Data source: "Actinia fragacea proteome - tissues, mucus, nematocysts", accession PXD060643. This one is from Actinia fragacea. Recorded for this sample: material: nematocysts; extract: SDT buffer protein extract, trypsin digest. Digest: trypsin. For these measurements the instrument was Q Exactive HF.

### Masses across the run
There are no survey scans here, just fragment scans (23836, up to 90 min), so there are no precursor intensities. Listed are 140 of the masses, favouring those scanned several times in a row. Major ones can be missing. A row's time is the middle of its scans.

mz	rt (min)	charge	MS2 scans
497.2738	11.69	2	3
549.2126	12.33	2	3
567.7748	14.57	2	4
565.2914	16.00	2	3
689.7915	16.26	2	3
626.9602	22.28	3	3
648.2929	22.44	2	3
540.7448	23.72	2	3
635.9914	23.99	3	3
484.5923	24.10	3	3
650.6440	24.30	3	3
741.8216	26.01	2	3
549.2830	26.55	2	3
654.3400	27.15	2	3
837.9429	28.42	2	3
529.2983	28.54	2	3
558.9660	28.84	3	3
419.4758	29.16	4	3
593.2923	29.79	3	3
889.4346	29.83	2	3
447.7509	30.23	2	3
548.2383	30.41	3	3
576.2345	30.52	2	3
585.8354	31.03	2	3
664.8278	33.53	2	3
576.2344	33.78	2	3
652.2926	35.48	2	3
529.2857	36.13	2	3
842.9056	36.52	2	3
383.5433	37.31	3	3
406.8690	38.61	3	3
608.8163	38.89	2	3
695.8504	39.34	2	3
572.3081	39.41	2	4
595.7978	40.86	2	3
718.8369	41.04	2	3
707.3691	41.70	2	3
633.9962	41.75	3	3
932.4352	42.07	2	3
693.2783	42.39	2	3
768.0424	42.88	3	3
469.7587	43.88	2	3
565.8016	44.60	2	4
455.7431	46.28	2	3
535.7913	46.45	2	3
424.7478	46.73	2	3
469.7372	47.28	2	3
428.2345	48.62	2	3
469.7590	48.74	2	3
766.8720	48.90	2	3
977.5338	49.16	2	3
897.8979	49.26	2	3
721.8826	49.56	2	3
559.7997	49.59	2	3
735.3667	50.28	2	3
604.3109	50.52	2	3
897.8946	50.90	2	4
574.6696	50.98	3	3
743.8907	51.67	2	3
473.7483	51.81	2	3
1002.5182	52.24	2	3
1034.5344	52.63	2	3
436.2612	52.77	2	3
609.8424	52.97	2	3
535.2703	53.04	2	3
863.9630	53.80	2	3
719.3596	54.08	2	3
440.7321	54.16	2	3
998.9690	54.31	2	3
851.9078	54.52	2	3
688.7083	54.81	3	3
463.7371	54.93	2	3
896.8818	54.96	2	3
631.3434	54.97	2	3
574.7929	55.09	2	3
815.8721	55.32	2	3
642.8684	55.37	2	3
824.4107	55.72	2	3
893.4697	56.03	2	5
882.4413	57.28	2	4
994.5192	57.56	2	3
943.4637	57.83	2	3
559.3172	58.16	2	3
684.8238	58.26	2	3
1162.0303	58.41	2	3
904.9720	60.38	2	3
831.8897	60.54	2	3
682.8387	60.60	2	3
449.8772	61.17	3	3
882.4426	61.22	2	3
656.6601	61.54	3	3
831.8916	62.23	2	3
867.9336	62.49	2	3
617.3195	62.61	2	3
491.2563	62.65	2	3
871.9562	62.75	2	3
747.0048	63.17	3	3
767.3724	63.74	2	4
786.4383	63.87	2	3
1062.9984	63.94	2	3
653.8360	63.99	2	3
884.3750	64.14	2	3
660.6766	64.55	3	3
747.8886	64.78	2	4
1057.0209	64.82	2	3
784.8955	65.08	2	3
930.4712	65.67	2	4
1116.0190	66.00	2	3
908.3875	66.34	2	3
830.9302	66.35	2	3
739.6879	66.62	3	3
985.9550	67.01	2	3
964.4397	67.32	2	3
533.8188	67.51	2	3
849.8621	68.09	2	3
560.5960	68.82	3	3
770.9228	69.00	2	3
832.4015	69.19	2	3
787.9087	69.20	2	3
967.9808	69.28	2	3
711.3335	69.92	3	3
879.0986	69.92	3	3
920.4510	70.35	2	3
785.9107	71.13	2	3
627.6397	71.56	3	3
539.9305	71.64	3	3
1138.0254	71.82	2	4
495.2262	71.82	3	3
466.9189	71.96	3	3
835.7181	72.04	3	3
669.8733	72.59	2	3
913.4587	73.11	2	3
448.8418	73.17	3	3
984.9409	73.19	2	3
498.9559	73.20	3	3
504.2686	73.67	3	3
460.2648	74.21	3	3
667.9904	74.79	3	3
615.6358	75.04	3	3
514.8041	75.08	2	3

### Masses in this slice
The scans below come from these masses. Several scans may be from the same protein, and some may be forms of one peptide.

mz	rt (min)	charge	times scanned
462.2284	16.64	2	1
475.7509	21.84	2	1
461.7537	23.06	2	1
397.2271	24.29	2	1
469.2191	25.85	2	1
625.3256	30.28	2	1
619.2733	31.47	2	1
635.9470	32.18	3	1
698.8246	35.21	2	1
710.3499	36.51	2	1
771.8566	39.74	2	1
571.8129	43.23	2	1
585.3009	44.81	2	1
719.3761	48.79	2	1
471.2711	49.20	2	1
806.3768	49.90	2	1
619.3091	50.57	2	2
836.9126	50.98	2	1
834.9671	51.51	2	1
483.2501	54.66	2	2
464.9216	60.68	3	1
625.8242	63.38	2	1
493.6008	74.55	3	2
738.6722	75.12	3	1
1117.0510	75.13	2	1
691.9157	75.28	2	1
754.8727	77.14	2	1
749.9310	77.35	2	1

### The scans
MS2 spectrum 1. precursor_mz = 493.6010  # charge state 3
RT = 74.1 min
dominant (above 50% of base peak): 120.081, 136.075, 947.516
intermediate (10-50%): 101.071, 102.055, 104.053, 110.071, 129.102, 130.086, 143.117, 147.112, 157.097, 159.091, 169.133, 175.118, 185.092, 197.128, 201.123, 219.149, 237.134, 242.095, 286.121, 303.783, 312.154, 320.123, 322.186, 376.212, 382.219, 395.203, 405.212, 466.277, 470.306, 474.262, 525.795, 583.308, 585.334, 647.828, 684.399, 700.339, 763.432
Annotated peaks:
147.112  y1 +K
763.432  y6
382.219  y6^2+
947.516  y8 +PS
474.262  y8^2+
129.102  y1-H2O
130.086  y1-NH3
219.149  a2
320.123  internal FDG
120.081  imm F
136.075  imm Y
Sequence: VFDGIPSPYDKIK
Estimated probability: 0.90
Protein: Large ribosomal subunit protein uL13 (LOC116306645, A0A6P8IZI8, Actinia tenebrosa)

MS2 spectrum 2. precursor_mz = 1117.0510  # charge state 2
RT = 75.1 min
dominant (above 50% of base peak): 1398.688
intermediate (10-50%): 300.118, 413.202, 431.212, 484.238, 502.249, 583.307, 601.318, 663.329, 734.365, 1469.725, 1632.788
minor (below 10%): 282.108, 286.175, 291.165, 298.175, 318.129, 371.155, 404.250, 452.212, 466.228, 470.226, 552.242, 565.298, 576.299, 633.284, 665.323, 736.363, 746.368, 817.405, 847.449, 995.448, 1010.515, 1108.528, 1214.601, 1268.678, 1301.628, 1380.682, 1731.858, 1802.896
Annotated peaks:
291.165  y3 +SGK
404.250  y4 +I
576.299  y6 +GD
663.329  y7 +S
734.365  y8 +A
847.449  y9 +I
1010.515  y10 +Y
1214.601  y12 +GF
1301.628  y13 +S
1398.688  y14 +P
1469.725  y15 +A
1632.788  y16 +Y
1731.858  y17 +V
1802.896  y18 +A
318.129  b3 +DTT
431.212  b4 +I
502.249  b5 +A
601.318  b6 +V
1380.682  y14-H2O
300.118  b3-H2O
413.202  b4-H2O
484.238  b5-H2O
583.307  b6-H2O
746.368  b7-H2O
817.405  b8-H2O
286.175  internal TIA
552.242  internal PSGFY
Sequence: DTTIAVYAPSGFYIASGDISGK
Estimated probability: 0.99
Protein: Actin-interacting protein 1 (LOC116298675, A0A6P8ICY5, Actinia tenebrosa)

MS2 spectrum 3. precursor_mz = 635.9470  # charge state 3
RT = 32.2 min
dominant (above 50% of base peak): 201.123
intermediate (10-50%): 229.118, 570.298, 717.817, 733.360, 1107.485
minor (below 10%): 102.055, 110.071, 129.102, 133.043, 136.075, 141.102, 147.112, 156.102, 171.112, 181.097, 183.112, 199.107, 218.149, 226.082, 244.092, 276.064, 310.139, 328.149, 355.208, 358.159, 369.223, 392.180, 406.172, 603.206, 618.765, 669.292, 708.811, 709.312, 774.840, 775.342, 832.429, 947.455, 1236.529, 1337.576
Annotated peaks:
147.112  y1 +K
218.149  y2 +A
355.208  y3 +H
570.298  y5 +SQ
733.360  y6 +Y
832.429  y7 +V
947.455  y8 +D
1107.485  y9 +C[Carbamidomethyl]
1236.529  y10 +E
618.765  y10^2+
1337.576  y11 +T
669.292  y11^2+
717.817  y12^2+ +P
774.840  y13^2+ +N
229.118  b2 +DI
358.159  b3 +E
129.102  y1-H2O
708.811  y12-H2O^2+
201.123  a2
171.112  internal PT-CO
181.097  internal PT-H2O
199.107  internal PT
226.082  internal EN-H2O
244.092  internal EN
276.064  internal C[Carbamidomethyl]D
310.139  internal PTE-H2O
328.149  internal PTE
603.206  internal PTEC[Carbamidomethyl]D
102.055  imm E
110.071  imm H
133.043  imm C(cam)
136.075  imm Y
709.312  y12-H2O^2+ isotope
775.342  y13^2+ isotope
Sequence: DIENPTEC[Carbamidomethyl]DVYSQHAK
Estimated probability: 0.99
Protein: Actin-interacting protein 1 (LOC116298675, A0A6P8ICY5, Actinia tenebrosa)

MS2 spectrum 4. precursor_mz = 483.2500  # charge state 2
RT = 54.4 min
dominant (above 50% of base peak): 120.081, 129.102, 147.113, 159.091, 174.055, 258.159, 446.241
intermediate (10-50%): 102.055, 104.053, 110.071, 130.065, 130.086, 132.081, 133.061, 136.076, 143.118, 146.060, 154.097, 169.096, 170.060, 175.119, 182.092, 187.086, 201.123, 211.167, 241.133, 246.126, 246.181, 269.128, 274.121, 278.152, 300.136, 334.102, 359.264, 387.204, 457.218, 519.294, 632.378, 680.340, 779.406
Annotated peaks: none
Sequence: unassigned

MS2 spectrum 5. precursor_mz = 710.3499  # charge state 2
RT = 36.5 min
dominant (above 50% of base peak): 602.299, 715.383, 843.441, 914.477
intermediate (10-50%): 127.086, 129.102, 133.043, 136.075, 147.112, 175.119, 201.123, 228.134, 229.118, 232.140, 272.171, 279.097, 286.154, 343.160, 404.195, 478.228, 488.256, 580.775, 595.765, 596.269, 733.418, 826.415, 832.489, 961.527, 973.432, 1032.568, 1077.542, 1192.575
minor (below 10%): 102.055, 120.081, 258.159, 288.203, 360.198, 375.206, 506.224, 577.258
Annotated peaks:
175.119  y1 +R
232.140  y2 +G
360.198  y3 +Q
488.256  y4 +Q
602.299  y5 +N
715.383  y6 +L
843.441  y7 +Q
914.477  y8 +A
1077.542  y9 +Y
1192.575  y10 +D
228.134  b3 +GGL
343.160  b4 +D
506.224  b5 +Y
577.258  b6 +A
826.415  y7-NH3
478.228  a5
201.123  internal LD-CO
229.118  internal LD
279.097  internal DY
136.075  imm Y
Sequence: GGLDYAQLNQQGR
Estimated probability: 0.99
Protein: Uncharacterized protein LOC116300220 (LOC116300220, A0A6P8IA06, Actinia tenebrosa)

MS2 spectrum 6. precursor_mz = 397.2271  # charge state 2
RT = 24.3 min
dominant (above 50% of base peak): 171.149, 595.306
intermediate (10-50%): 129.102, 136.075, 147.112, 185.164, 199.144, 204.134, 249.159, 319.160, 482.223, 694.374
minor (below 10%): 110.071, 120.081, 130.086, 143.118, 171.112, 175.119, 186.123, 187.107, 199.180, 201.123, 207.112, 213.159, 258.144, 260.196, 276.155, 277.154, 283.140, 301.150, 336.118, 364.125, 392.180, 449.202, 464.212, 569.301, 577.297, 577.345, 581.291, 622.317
Annotated peaks:
147.112  y1 +K
204.134  y2 +G
319.160  y3 +D
482.223  y4 +Y
595.306  y5 +L
694.374  y6 +V
199.144  b2 +VV
129.102  y1-H2O
130.086  y1-NH3
186.123  y2-H2O
187.107  y2-NH3
301.150  y3-H2O
464.212  y4-H2O
577.297  y5-H2O
171.149  a2
185.164  internal VL-CO
213.159  internal VL
249.159  internal LY-CO
277.154  internal LY
336.118  internal YDG
392.180  internal LYD
449.202  internal LYDG
136.075  imm Y
Sequence: VVLYDGK
Estimated probability: 0.98
Protein: Actin-interacting protein 1 (LOC116298675, A0A6P8ICY5, Actinia tenebrosa)

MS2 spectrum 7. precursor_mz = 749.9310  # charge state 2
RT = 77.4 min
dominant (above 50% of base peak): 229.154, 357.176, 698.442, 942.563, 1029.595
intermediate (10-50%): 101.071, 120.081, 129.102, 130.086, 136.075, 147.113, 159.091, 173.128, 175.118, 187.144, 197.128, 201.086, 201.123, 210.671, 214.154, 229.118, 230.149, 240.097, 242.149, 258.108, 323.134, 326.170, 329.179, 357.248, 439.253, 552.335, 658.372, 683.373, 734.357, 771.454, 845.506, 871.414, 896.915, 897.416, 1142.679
Annotated peaks:
147.113  y1 +K
698.442  y6
845.506  y7 +F
942.563  y8 +P
1029.595  y9 +S
1142.679  y10 +I
229.118  b2 +VE
357.176  b3 +Q
129.102  y1-H2O
130.086  y1-NH3
201.123  a2
329.179  a3
214.154  internal QI-CO
240.097  internal EQ-H2O
242.149  internal QI
258.108  internal EQ
326.170  internal PLD
439.253  internal PLDL
552.335  internal PLDLI
683.373  internal PFPLDL
101.071  imm Q
120.081  imm F
Sequence: VEQISPFPLDLIK
Estimated probability: 0.99
Protein: 2-oxoglutarate dehydrogenase, mitochondrial (LOC116302567, A0A6P8ILR2, Actinia tenebrosa)

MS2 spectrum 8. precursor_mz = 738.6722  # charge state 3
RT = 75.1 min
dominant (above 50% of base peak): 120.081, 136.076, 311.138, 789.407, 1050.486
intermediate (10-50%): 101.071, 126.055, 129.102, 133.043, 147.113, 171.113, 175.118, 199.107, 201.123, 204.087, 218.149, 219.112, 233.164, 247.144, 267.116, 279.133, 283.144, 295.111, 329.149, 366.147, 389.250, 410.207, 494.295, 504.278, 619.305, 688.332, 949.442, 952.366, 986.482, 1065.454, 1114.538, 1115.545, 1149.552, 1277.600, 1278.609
Annotated peaks:
175.118  y1 +R
389.250  y3 +TI
504.278  y4 +D
619.305  y5 +D
789.407  y7 +GL
949.442  y8 +C[Carbamidomethyl]
1050.486  y9 +T
1149.552  y10 +V
295.111  b2 +YM
366.147  b3 +A
952.366  b8
1065.454  b9 +L
267.116  a2
171.113  internal AV
201.123  internal VT
133.043  imm C(cam)
136.076  imm Y
Sequence: YMAVDEENLVTC[Carbamidomethyl]GLDDTIR
Estimated probability: 0.99
Protein: Actin-interacting protein 1 (LOC116298675, A0A6P8ICY5, Actinia tenebrosa)
Probable second peptide in the scan: TPYQEFTDYLAK, charge 2, m/z 738.36; its peaks: y1 147.113, b2 199.107, y2 218.149, y4 494.295, y8 986.482, y9 1114.538, y10 1277.600

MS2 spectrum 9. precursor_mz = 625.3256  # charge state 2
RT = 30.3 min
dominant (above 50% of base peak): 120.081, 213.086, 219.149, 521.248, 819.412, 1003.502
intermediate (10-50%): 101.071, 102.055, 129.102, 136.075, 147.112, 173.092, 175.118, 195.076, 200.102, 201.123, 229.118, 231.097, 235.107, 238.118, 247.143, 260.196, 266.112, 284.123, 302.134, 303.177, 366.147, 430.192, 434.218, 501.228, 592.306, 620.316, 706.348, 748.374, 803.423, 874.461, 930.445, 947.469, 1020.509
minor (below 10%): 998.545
Annotated peaks:
147.112  y1 +K
803.423  y7
874.461  y8 +A
1003.502  y9 +E
247.143  b2 +FV
129.102  y1-H2O
201.123  y2-NH3
219.149  a2
101.071  imm Q
102.055  imm E
120.081  imm F
Sequence: FVEANTQELAK
Estimated probability: 0.90
Protein: Serrate RNA effector molecule homolog isoform X1 (LOC116292141, A0A6P8HFQ9, Actinia tenebrosa)

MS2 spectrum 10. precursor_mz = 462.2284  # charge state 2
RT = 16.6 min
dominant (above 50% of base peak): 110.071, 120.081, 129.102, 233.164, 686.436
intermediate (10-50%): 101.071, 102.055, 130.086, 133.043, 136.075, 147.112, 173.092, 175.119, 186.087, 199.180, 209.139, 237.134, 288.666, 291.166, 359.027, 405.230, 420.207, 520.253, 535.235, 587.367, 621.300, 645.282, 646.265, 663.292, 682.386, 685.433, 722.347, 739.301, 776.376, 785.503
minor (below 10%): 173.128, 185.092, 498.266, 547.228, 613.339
Annotated peaks:
147.112  y1 +K
291.166  y3 +GS
420.207  y4 +E
535.235  y5 +D
663.292  y6 +Q
776.376  y7 +L
129.102  y1-H2O
130.086  y1-NH3
645.282  y6-H2O
646.265  y6-NH3
233.164  a2
101.071  imm Q
102.055  imm E
120.081  imm F
Sequence: FLQDEGSK
Estimated probability: 0.99
Protein: 3-hydroxyisobutyrate dehydrogenase (LOC116288581, A0A6P8H7F7, Actinia tenebrosa)

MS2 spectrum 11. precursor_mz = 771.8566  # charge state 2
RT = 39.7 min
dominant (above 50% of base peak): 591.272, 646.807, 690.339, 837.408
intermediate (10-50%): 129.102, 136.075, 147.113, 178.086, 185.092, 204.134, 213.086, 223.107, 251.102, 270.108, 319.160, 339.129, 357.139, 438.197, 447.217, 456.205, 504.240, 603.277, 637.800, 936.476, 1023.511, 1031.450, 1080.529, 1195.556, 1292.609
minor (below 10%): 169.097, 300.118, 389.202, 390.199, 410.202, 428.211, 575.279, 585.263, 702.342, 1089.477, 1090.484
Annotated peaks:
147.113  y1 +K
204.134  y2 +G
319.160  y3 +D
390.199  y4 +A
447.217  y5 +G
504.240  y6 +G
591.272  y7 +S
690.339  y8 +V
837.408  y9 +F
936.476  y10 +V
1023.511  y11 +S
1080.529  y12 +G
1195.556  y13 +D
1292.609  y14 +P
646.807  y14^2+
251.102  b2 +YS
129.102  y1-H2O
410.202  y9-H2O^2+
637.800  y14-H2O^2+
223.107  a2
185.092  internal SP
213.086  internal PD
270.108  internal PDG
300.118  internal SPD
357.139  internal SPDG
456.205  internal PDGSV
603.277  internal PDGSVF
136.075  imm Y
Sequence: YSPDGSVFVSGGADGK
Estimated probability: 0.99
Protein: Actin-interacting protein 1 (LOC116298675, A0A6P8ICY5, Actinia tenebrosa)

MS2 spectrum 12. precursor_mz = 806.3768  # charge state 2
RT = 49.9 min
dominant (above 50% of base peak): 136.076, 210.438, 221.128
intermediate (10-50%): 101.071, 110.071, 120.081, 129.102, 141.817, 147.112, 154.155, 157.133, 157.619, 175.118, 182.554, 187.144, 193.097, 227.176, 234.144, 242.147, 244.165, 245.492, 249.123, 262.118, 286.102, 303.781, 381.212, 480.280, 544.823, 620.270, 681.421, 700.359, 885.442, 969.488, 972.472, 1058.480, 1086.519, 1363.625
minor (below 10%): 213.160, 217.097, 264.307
Annotated peaks:
147.112  y1 +K
234.144  y2 +S
381.212  y3 +F
480.280  y4 +V
700.359  y6 +GY
885.442  y9 +GGA
972.472  y10 +S
1086.519  y11 +N
1363.625  y14 +GGY
249.123  b2 +TF
129.102  y1-H2O
221.128  a2
262.118  internal FGG
120.081  imm F
136.076  imm Y
Sequence: TFGGYNSGGAGYVFSK
Estimated probability: 0.99
Protein: Glycoprotein-N-acetylgalactosamine 3-beta-galactosyltransferase 1 (LOC116305555, A0A6P8IVP2, Actinia tenebrosa)

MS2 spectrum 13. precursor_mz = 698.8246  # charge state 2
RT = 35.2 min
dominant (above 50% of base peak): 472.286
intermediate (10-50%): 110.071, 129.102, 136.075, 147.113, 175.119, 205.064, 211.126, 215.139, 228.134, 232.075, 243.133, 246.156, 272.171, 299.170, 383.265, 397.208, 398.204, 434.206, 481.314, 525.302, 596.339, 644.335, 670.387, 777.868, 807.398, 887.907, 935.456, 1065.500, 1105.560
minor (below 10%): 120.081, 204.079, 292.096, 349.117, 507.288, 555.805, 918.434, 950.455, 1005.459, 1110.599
Annotated peaks:
175.119  y1 +R
472.286  y4 +PSL
644.335  y6 +GD
807.398  y7 +Y
935.456  y8 +Q
1105.560  y10 +GI
205.064  b2 +M[Oxidation]G
292.096  b3 +S
349.117  b4 +G
918.434  y8-NH3
398.204  b5-CH4SO
299.170  internal GIQ
136.075  imm Y
Sequence: M[Oxidation]GSGIQYGDPSLR
Estimated probability: 0.90
Protein: small monomeric GTPase (LOC116294517, A0A6P8HZA6, Actinia tenebrosa)

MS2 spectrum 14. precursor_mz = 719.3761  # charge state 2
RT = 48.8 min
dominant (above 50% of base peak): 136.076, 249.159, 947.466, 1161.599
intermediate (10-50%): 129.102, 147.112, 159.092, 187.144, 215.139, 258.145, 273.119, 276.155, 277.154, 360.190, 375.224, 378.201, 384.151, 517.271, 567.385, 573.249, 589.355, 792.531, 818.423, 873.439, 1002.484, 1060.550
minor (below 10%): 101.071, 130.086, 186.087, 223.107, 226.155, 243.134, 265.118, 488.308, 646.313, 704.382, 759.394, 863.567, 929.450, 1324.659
Annotated peaks:
147.112  y1 +K
276.155  y2 +E
375.224  y3 +V
488.308  y4 +L
589.355  y5 +T
704.382  y6 +D
818.423  y7 +N
947.466  y8 +E
1060.550  y9 +L
1161.599  y10 +T
1324.659  y11 +Y
277.154  b2 +IY
378.201  b3 +T
129.102  y1-H2O
130.086  y1-NH3
258.145  y2-H2O
929.450  y8-H2O
360.190  b3-H2O
249.159  a2
187.144  internal TL-CO
215.139  internal TL
243.134  internal LE
265.118  internal YT
136.076  imm Y
Sequence: IYTLENDTLVEK
Estimated probability: 0.99
Protein: Actin-interacting protein 1 (LOC116298675, A0A6P8ICY5, Actinia tenebrosa)

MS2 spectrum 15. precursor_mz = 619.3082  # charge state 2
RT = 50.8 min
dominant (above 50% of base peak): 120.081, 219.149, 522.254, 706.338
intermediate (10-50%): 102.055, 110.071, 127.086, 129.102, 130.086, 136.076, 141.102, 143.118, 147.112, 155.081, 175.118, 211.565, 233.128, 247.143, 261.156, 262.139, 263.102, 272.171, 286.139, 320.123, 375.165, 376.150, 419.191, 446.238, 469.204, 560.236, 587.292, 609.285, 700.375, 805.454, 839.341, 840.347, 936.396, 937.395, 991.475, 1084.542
Against scan 1, the neutral mass is about 241.18 Da lighter. The peaks in common include that scan's y1. Moved by the same mass: scan 1's y6 to 522.254 (y4 here), y8 to 706.338 (y6 here).
Annotated peaks:
147.112  y1 +K
262.139  y2 +D
522.254  y4 +PY
609.285  y5 +S
706.338  y6 +P
991.475  y9 +DGI
247.143  b2 +VF
419.191  b4 +DG
129.102  y1-H2O
130.086  y1-NH3
219.149  a2
263.102  internal FD
286.139  internal DGI
320.123  internal FDG
376.150  internal PYD
560.236  internal PSPYD
120.081  imm F
136.076  imm Y
Sequence: VFDGIPSPYDK
Estimated probability: 0.99
Protein: Large ribosomal subunit protein uL13 (LOC116306645, A0A6P8IZI8, Actinia tenebrosa)

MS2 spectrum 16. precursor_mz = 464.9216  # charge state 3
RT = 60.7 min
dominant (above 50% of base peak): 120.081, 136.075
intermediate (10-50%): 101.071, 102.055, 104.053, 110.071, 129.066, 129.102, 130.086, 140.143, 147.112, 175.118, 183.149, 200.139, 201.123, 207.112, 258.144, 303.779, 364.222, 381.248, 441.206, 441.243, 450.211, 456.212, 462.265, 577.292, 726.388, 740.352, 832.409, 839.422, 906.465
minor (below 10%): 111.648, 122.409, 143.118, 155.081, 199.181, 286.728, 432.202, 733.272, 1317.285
Annotated peaks:
175.118  y1 +R
462.265  y4 +ISS
577.292  y5 +D
740.352  y6 +Y
839.422  y7 +V
129.066  b2 +GA
441.243  b6
101.071  a2
136.075  imm Y
Sequence: GAAGALLVYDISSR
Estimated probability: 0.99
Protein: small monomeric GTPase (LOC116294517, A0A6P8HZA6, Actinia tenebrosa)

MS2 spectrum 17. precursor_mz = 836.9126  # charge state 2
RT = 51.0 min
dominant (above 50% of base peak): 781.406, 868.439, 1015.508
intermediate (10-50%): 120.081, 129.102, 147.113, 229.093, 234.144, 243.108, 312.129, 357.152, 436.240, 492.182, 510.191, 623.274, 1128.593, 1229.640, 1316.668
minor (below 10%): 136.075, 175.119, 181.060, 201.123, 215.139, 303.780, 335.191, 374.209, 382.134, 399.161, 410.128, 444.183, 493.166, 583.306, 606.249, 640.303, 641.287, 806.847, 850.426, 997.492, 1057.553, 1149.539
Annotated peaks:
147.113  y1 +K
234.144  y2 +S
335.191  y3 +T
436.240  y4 +T
583.306  y5 +F
781.406  y7 +PT
868.439  y8 +S
1015.508  y9 +F
1128.593  y10 +L
1229.640  y11 +T
1316.668  y12 +S
243.108  b3 +AGN
357.152  b4 +N
444.183  b5 +S
129.102  y1-H2O
850.426  y8-H2O
997.492  y9-H2O
640.303  b7-H2O
641.287  b7-NH3
215.139  internal TL
229.093  internal NN
120.081  imm F
Sequence: AGNNSTLFSPTFTTSK
Estimated probability: 0.99
Protein: TNF receptor-associated factor 4-like isoform X1 (LOC116286986, A0A6P8H229, Actinia tenebrosa)

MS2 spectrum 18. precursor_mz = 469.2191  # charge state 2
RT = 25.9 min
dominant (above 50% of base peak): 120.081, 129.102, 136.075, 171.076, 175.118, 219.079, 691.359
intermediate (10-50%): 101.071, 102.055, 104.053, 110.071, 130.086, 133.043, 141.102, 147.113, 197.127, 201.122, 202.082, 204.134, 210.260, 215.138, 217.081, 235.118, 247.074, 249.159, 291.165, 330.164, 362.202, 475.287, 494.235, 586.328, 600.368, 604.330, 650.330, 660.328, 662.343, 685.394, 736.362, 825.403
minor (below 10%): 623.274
Annotated peaks:
147.113  y1 +K
204.134  y2 +G
291.165  y3 +S
362.202  y4 +A
475.287  y5 +L
604.330  y6 +E
691.359  y7 +S
247.074  b2 +DM
129.102  y1-H2O
130.086  y1-NH3
219.079  a2
330.164  internal SEL
102.055  imm E
104.053  imm M
Sequence: DMSELASGK
Estimated probability: 0.99
Protein: 3-hydroxyisobutyrate dehydrogenase (LOC116288581, A0A6P8H7F7, Actinia tenebrosa)

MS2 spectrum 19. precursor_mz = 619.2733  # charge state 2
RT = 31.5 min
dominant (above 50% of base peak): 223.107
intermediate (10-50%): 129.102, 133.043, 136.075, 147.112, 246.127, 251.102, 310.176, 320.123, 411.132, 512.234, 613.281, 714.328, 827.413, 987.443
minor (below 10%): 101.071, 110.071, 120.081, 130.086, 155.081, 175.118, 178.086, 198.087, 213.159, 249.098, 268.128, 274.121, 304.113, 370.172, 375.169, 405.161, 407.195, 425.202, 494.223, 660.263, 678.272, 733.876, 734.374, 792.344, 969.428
Annotated peaks:
147.112  y1 +K
310.176  y2 +Y
425.202  y3 +D
512.234  y4 +S
613.281  y5 +T
714.328  y6 +T
827.413  y7 +L
987.443  y8 +C[Carbamidomethyl]
494.223  y8^2+
251.102  b2 +SY
411.132  b3 +C[Carbamidomethyl]
129.102  y1-H2O
130.086  y1-NH3
407.195  y3-H2O
969.428  y8-H2O
223.107  a2
246.127  internal C[Carbamidomethyl]L-CO
274.121  internal C[Carbamidomethyl]L
304.113  internal TSD
375.169  internal C[Carbamidomethyl]LT
405.161  internal TTSD
133.043  imm C(cam)
136.075  imm Y
Sequence: SYC[Carbamidomethyl]LTTSDYK
Estimated probability: 0.99
Protein: Actin-interacting protein 1 (LOC116298675, A0A6P8ICY5, Actinia tenebrosa)

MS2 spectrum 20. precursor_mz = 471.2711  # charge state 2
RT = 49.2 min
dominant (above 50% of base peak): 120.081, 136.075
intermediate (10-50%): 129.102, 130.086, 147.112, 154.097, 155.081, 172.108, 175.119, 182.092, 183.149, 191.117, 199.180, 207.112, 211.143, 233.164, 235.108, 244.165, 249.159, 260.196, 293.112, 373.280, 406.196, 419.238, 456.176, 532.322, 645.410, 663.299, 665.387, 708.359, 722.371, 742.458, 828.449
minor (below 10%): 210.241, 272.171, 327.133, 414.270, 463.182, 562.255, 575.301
Annotated peaks:
147.112  y1 +K
260.196  y2 +L
373.280  y3 +L
665.387  y5 +YE
828.449  y6 +Y
129.102  y1-H2O
130.086  y1-NH3
249.159  a2
406.196  internal YEL
456.176  internal YYE
136.075  imm Y
Sequence: IYYELLK
Estimated probability: 0.98
Protein: 2-oxoglutarate dehydrogenase, mitochondrial (LOC116302567, A0A6P8ILR2, Actinia tenebrosa)

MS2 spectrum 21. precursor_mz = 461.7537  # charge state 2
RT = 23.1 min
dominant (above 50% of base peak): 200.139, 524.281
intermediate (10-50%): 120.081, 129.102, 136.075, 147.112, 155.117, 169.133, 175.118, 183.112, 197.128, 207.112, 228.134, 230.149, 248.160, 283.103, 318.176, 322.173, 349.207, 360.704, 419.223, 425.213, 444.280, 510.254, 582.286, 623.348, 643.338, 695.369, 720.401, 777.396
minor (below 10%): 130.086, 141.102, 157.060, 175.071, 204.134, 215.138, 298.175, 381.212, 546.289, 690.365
Annotated peaks:
147.112  y1 +K
204.134  y2 +G
318.176  y3 +N
419.223  y4 +T
582.286  y5 +Y
695.369  y6 +L
228.134  b2 +NI
129.102  y1-H2O
130.086  y1-NH3
200.139  a2
136.075  imm Y
Sequence: NILYTNGK
Estimated probability: 0.99
Protein: Actin-interacting protein 1 (LOC116298675, A0A6P8ICY5, Actinia tenebrosa)

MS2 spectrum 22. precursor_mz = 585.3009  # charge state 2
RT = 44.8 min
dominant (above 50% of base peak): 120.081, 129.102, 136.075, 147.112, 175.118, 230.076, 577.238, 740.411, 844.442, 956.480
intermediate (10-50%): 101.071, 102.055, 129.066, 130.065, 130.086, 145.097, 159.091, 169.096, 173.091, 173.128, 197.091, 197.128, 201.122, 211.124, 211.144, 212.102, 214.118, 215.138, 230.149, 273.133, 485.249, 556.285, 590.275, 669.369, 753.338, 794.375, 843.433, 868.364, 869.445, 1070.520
Annotated peaks:
175.118  y1 +R
485.249  y3 +FY
556.285  y4 +A
669.369  y5 +L
740.411  y6 +A
869.445  y7 +E
956.480  y8 +S
1070.520  y9 +N
214.118  b2 +VN
197.091  b2-NH3
102.055  imm E
120.081  imm F
136.075  imm Y
Sequence: VNSEALAFYR
Estimated probability: 0.99
Protein: ATP-binding cassette sub-family D member 4-like (LOC116293342, A0A6P8HLJ8, Actinia tenebrosa)

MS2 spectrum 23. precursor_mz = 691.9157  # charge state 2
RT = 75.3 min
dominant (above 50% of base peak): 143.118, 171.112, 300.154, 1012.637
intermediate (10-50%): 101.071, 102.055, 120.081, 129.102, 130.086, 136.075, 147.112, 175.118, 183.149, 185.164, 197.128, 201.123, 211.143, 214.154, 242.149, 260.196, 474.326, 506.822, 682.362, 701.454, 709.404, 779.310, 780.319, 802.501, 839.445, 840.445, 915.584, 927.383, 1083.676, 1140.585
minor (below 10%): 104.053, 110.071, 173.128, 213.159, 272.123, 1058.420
Annotated peaks:
147.112  y1 +K
260.196  y2 +L
474.326  y4 +TL
701.454  y7 +GGI
802.501  y8 +T
915.584  y9 +L
1012.637  y10 +P
506.822  y10^2+
1083.676  y11 +A
171.112  b2 +GI
300.154  b3 +E
129.102  y1-H2O
130.086  y1-NH3
143.118  a2
183.149  internal PL-CO
211.143  internal PL
102.055  imm E
Sequence: GIEAPLTGGITLLK
Estimated probability: 0.99
Protein: Uncharacterized protein LOC116300887 (LOC116300887, A0A6P8IGA9, Actinia tenebrosa)

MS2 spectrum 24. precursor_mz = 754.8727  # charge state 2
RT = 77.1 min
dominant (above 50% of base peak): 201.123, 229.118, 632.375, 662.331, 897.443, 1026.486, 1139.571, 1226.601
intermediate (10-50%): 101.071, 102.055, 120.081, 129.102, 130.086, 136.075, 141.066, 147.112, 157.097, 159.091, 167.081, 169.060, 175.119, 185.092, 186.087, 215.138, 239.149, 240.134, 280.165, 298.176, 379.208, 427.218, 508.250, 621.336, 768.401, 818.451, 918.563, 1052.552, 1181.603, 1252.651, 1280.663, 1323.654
Annotated peaks:
175.119  y1 +R
379.208  y3 +GF
508.250  y4 +E
621.336  y5 +I
768.401  y6 +F
897.443  y7 +E
1026.486  y8 +E
1139.571  y9 +L
1226.601  y10 +S
1323.654  y11 +P
662.331  y11^2+
186.087  b2 +AN
169.060  b2-NH3
157.097  internal PS-CO
167.081  internal PS-H2O
185.092  internal PS
201.123  internal SL
280.165  internal PSL-H2O
298.176  internal PSL
427.218  internal PSLE
102.055  imm E
120.081  imm F
Sequence: ANPSLEEFIEGFR
Estimated probability: 0.99
Protein: Myosin-2 essential light chain-like (LOC116297489, A0A6P8I212, Actinia tenebrosa)

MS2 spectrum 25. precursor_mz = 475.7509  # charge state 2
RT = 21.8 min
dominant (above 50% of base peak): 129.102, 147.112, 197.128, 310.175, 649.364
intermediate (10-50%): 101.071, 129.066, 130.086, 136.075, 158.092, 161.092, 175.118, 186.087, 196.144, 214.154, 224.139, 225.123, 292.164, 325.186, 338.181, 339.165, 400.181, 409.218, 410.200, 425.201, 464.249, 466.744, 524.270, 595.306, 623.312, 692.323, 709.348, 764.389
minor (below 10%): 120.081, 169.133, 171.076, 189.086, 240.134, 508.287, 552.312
Annotated peaks:
147.112  y1 +K
310.175  y2 +Y
425.201  y3 +D
524.270  y4 +V
595.306  y5 +A
709.348  y6 +N
129.102  y1-H2O
130.086  y1-NH3
292.164  y2-H2O
692.323  y6-NH3
224.139  b2-H2O
225.123  b2-NH3
338.181  b3-H2O
339.165  b3-NH3
409.218  b4-H2O
410.200  b4-NH3
508.287  b5-H2O
623.312  b6-H2O
101.071  a1
214.154  a2
466.744  precursor-H2O^2+
158.092  internal NA-CO
186.087  internal NA
400.181  internal NAVD
136.075  imm Y
Sequence: QINAVDYK
Estimated probability: 0.99
Protein: Actin-interacting protein 1 (LOC116298675, A0A6P8ICY5, Actinia tenebrosa)

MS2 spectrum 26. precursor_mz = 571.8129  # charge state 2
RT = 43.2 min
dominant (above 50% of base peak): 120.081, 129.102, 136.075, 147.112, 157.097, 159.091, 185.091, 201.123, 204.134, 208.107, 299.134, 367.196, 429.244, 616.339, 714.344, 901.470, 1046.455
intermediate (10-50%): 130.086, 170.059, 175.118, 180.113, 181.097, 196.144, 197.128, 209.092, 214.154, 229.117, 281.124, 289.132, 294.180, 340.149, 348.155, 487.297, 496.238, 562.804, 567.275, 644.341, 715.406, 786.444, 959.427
Annotated peaks:
175.118  y1 +R
487.297  y4 +QAL
616.339  y5 +E
715.406  y6 +V
786.444  y7 +A
901.470  y8 +D
340.149  b3-NH3
214.154  a2
562.804  precursor-H2O^2+
Sequence: QLDAVEQALR
Estimated probability: 0.99
Protein: Uncharacterized protein LOC116300220 (LOC116300220, A0A6P8IA06, Actinia tenebrosa)

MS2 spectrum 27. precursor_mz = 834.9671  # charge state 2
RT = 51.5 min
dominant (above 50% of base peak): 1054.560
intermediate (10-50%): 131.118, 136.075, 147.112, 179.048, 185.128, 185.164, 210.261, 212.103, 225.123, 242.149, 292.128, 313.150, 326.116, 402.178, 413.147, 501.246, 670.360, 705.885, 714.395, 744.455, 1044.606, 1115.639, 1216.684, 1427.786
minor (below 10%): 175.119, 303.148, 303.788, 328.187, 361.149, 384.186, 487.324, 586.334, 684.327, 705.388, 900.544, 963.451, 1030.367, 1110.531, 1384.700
Annotated peaks:
147.112  y1 +K
487.324  y4 +LQV
744.455  y7 +SGI
900.544  y9 +GV
1044.606  y11 +GS
1115.639  y12 +A
1216.684  y13 +T
1427.786  y15 +PN
714.395  y15^2+
242.149  b2 +LQ
705.388  y15-H2O^2+
705.885  y15-NH3^2+
225.123  b2-NH3
313.150  internal PNT
384.186  internal PNTA
Sequence: LQPNTAGSGVSGILQVK
Estimated probability: 0.99
Protein: Deleted in malignant brain tumors 1 protein-like isoform X1 (LOC116298698, A0A6P8ICZ4, Actinia tenebrosa)
Probable second peptide in the scan: AIVC[Carbamidomethyl]GIPSSLPAQAQR, charge 2, m/z 834.45; its peaks: y1 175.119, b2 185.128, b5 501.246, y6 670.360, y10 1054.560, y13 1384.700

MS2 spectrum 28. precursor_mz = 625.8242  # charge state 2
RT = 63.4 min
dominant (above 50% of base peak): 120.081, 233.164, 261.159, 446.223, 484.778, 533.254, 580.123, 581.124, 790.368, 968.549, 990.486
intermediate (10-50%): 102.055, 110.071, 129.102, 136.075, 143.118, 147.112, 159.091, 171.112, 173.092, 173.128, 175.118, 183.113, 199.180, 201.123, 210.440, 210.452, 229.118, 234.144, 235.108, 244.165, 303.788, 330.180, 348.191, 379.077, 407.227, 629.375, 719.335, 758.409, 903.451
Annotated peaks:
147.112  y1 +K
234.144  y2 +S
446.223  y4 +PD
533.254  y5 +S
719.335  y6 +W
790.368  y7 +A
903.451  y8 +L
990.486  y9 +S
261.159  b2 +IF
348.191  b3 +S
129.102  y1-H2O
330.180  b3-H2O
233.164  a2
173.128  internal SL-CO
183.113  internal SL-H2O
201.123  internal SL
235.108  internal FS
120.081  imm F
159.091  imm W
Sequence: IFSLAWSPDSK
Estimated probability: 0.99
Protein: Actin-interacting protein 1 (LOC116298675, A0A6P8ICY5, Actinia tenebrosa)

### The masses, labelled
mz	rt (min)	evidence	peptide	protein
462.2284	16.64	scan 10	FLQDEGSK	3-hydroxyisobutyrate dehydrogenase (A0A6P8H7F7)
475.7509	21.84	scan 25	QINAVDYK	Actin-interacting protein 1 (A0A6P8ICY5)
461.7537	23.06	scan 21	NILYTNGK	Actin-interacting protein 1 (A0A6P8ICY5)
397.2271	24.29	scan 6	VVLYDGK	Actin-interacting protein 1 (A0A6P8ICY5)
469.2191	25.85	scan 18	DMSELASGK	3-hydroxyisobutyrate dehydrogenase (A0A6P8H7F7)
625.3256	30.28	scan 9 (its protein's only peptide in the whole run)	FVEANTQELAK	Serrate RNA effector molecule homolog isoform X1 (A0A6P8HFQ9) (rests on one peptide)
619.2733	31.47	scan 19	SYC[Carbamidomethyl]LTTSDYK	Actin-interacting protein 1 (A0A6P8ICY5)
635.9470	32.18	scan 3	DIENPTEC[Carbamidomethyl]DVYSQHAK	Actin-interacting protein 1 (A0A6P8ICY5)
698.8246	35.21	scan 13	M[Oxidation]GSGIQYGDPSLR	small monomeric GTPase (A0A6P8HZA6)
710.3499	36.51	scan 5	GGLDYAQLNQQGR	Uncharacterized protein LOC116300220 (A0A6P8IA06)
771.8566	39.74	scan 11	YSPDGSVFVSGGADGK	Actin-interacting protein 1 (A0A6P8ICY5)
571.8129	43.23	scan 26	QLDAVEQALR	Uncharacterized protein LOC116300220 (A0A6P8IA06)
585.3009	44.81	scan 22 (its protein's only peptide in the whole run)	VNSEALAFYR	ATP-binding cassette sub-family D member 4-like (A0A6P8HLJ8) (rests on one peptide)
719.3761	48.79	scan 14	IYTLENDTLVEK	Actin-interacting protein 1 (A0A6P8ICY5)
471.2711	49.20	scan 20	IYYELLK	2-oxoglutarate dehydrogenase, mitochondrial (A0A6P8ILR2)
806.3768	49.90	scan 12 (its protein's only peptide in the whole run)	TFGGYNSGGAGYVFSK	Glycoprotein-N-acetylgalactosamine 3-beta-galactosyltransferase 1 (A0A6P8IVP2) (rests on one peptide)
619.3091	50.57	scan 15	VFDGIPSPYDK	Large ribosomal subunit protein uL13 (A0A6P8IZI8)
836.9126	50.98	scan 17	AGNNSTLFSPTFTTSK	TNF receptor-associated factor 4-like isoform X1 (A0A6P8H229)
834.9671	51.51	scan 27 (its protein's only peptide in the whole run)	LQPNTAGSGVSGILQVK	Deleted in malignant brain tumors 1 protein-like isoform X1 (A0A6P8ICZ4) (rests on one peptide)
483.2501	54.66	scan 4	not assigned	-
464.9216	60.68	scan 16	GAAGALLVYDISSR	small monomeric GTPase (A0A6P8HZA6)
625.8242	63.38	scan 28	IFSLAWSPDSK	Actin-interacting protein 1 (A0A6P8ICY5)
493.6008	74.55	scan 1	VFDGIPSPYDKIK	Large ribosomal subunit protein uL13 (A0A6P8IZI8)
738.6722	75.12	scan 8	YMAVDEENLVTC[Carbamidomethyl]GLDDTIR	Actin-interacting protein 1 (A0A6P8ICY5)
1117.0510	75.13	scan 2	DTTIAVYAPSGFYIASGDISGK	Actin-interacting protein 1 (A0A6P8ICY5)
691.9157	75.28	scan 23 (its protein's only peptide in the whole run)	GIEAPLTGGITLLK	Uncharacterized protein LOC116300887 (A0A6P8IGA9) (rests on one peptide)
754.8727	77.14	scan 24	ANPSLEEFIEGFR	Myosin-2 essential light chain-like (A0A6P8I212)
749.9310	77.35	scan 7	VEQISPFPLDLIK	2-oxoglutarate dehydrogenase, mitochondrial (A0A6P8ILR2)

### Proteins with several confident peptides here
- Scans 1 and 15: 2 peptides of Large ribosomal subunit protein uL13 (LOC116306645, A0A6P8IZI8, Actinia tenebrosa). These scans cover residues 104-116 of its 201 residues.
- Scans 2, 3, 6, 8, 11, 14, 19, 21, 25 and 28: 10 peptides of Actin-interacting protein 1 (LOC116298675, A0A6P8ICY5, Actinia tenebrosa). These scans cover residues 31-38, 44-81, 148-155, 197-219, 371-389, 470-481, 513-522 and 535-545 of its 607 residues.
- Scans 5 and 26: 2 peptides of Uncharacterized protein LOC116300220 (LOC116300220, A0A6P8IA06, Actinia tenebrosa). These scans cover residues 684-693 and 1130-1142 of its 1712 residues.
- Scans 7 and 20: 2 peptides of 2-oxoglutarate dehydrogenase, mitochondrial (LOC116302567, A0A6P8ILR2, Actinia tenebrosa). These scans cover residues 894-900 and 916-928 of its 1001 residues.
- Scans 10 and 18: 2 peptides of 3-hydroxyisobutyrate dehydrogenase (LOC116288581, A0A6P8H7F7, Actinia tenebrosa). These scans cover residues 135-143 and 322-329 of its 329 residues.
- Scans 13 and 16: 2 peptides of small monomeric GTPase (LOC116294517, A0A6P8HZA6, Actinia tenebrosa). These scans cover residues 80-93 and 183-195 of its 217 residues.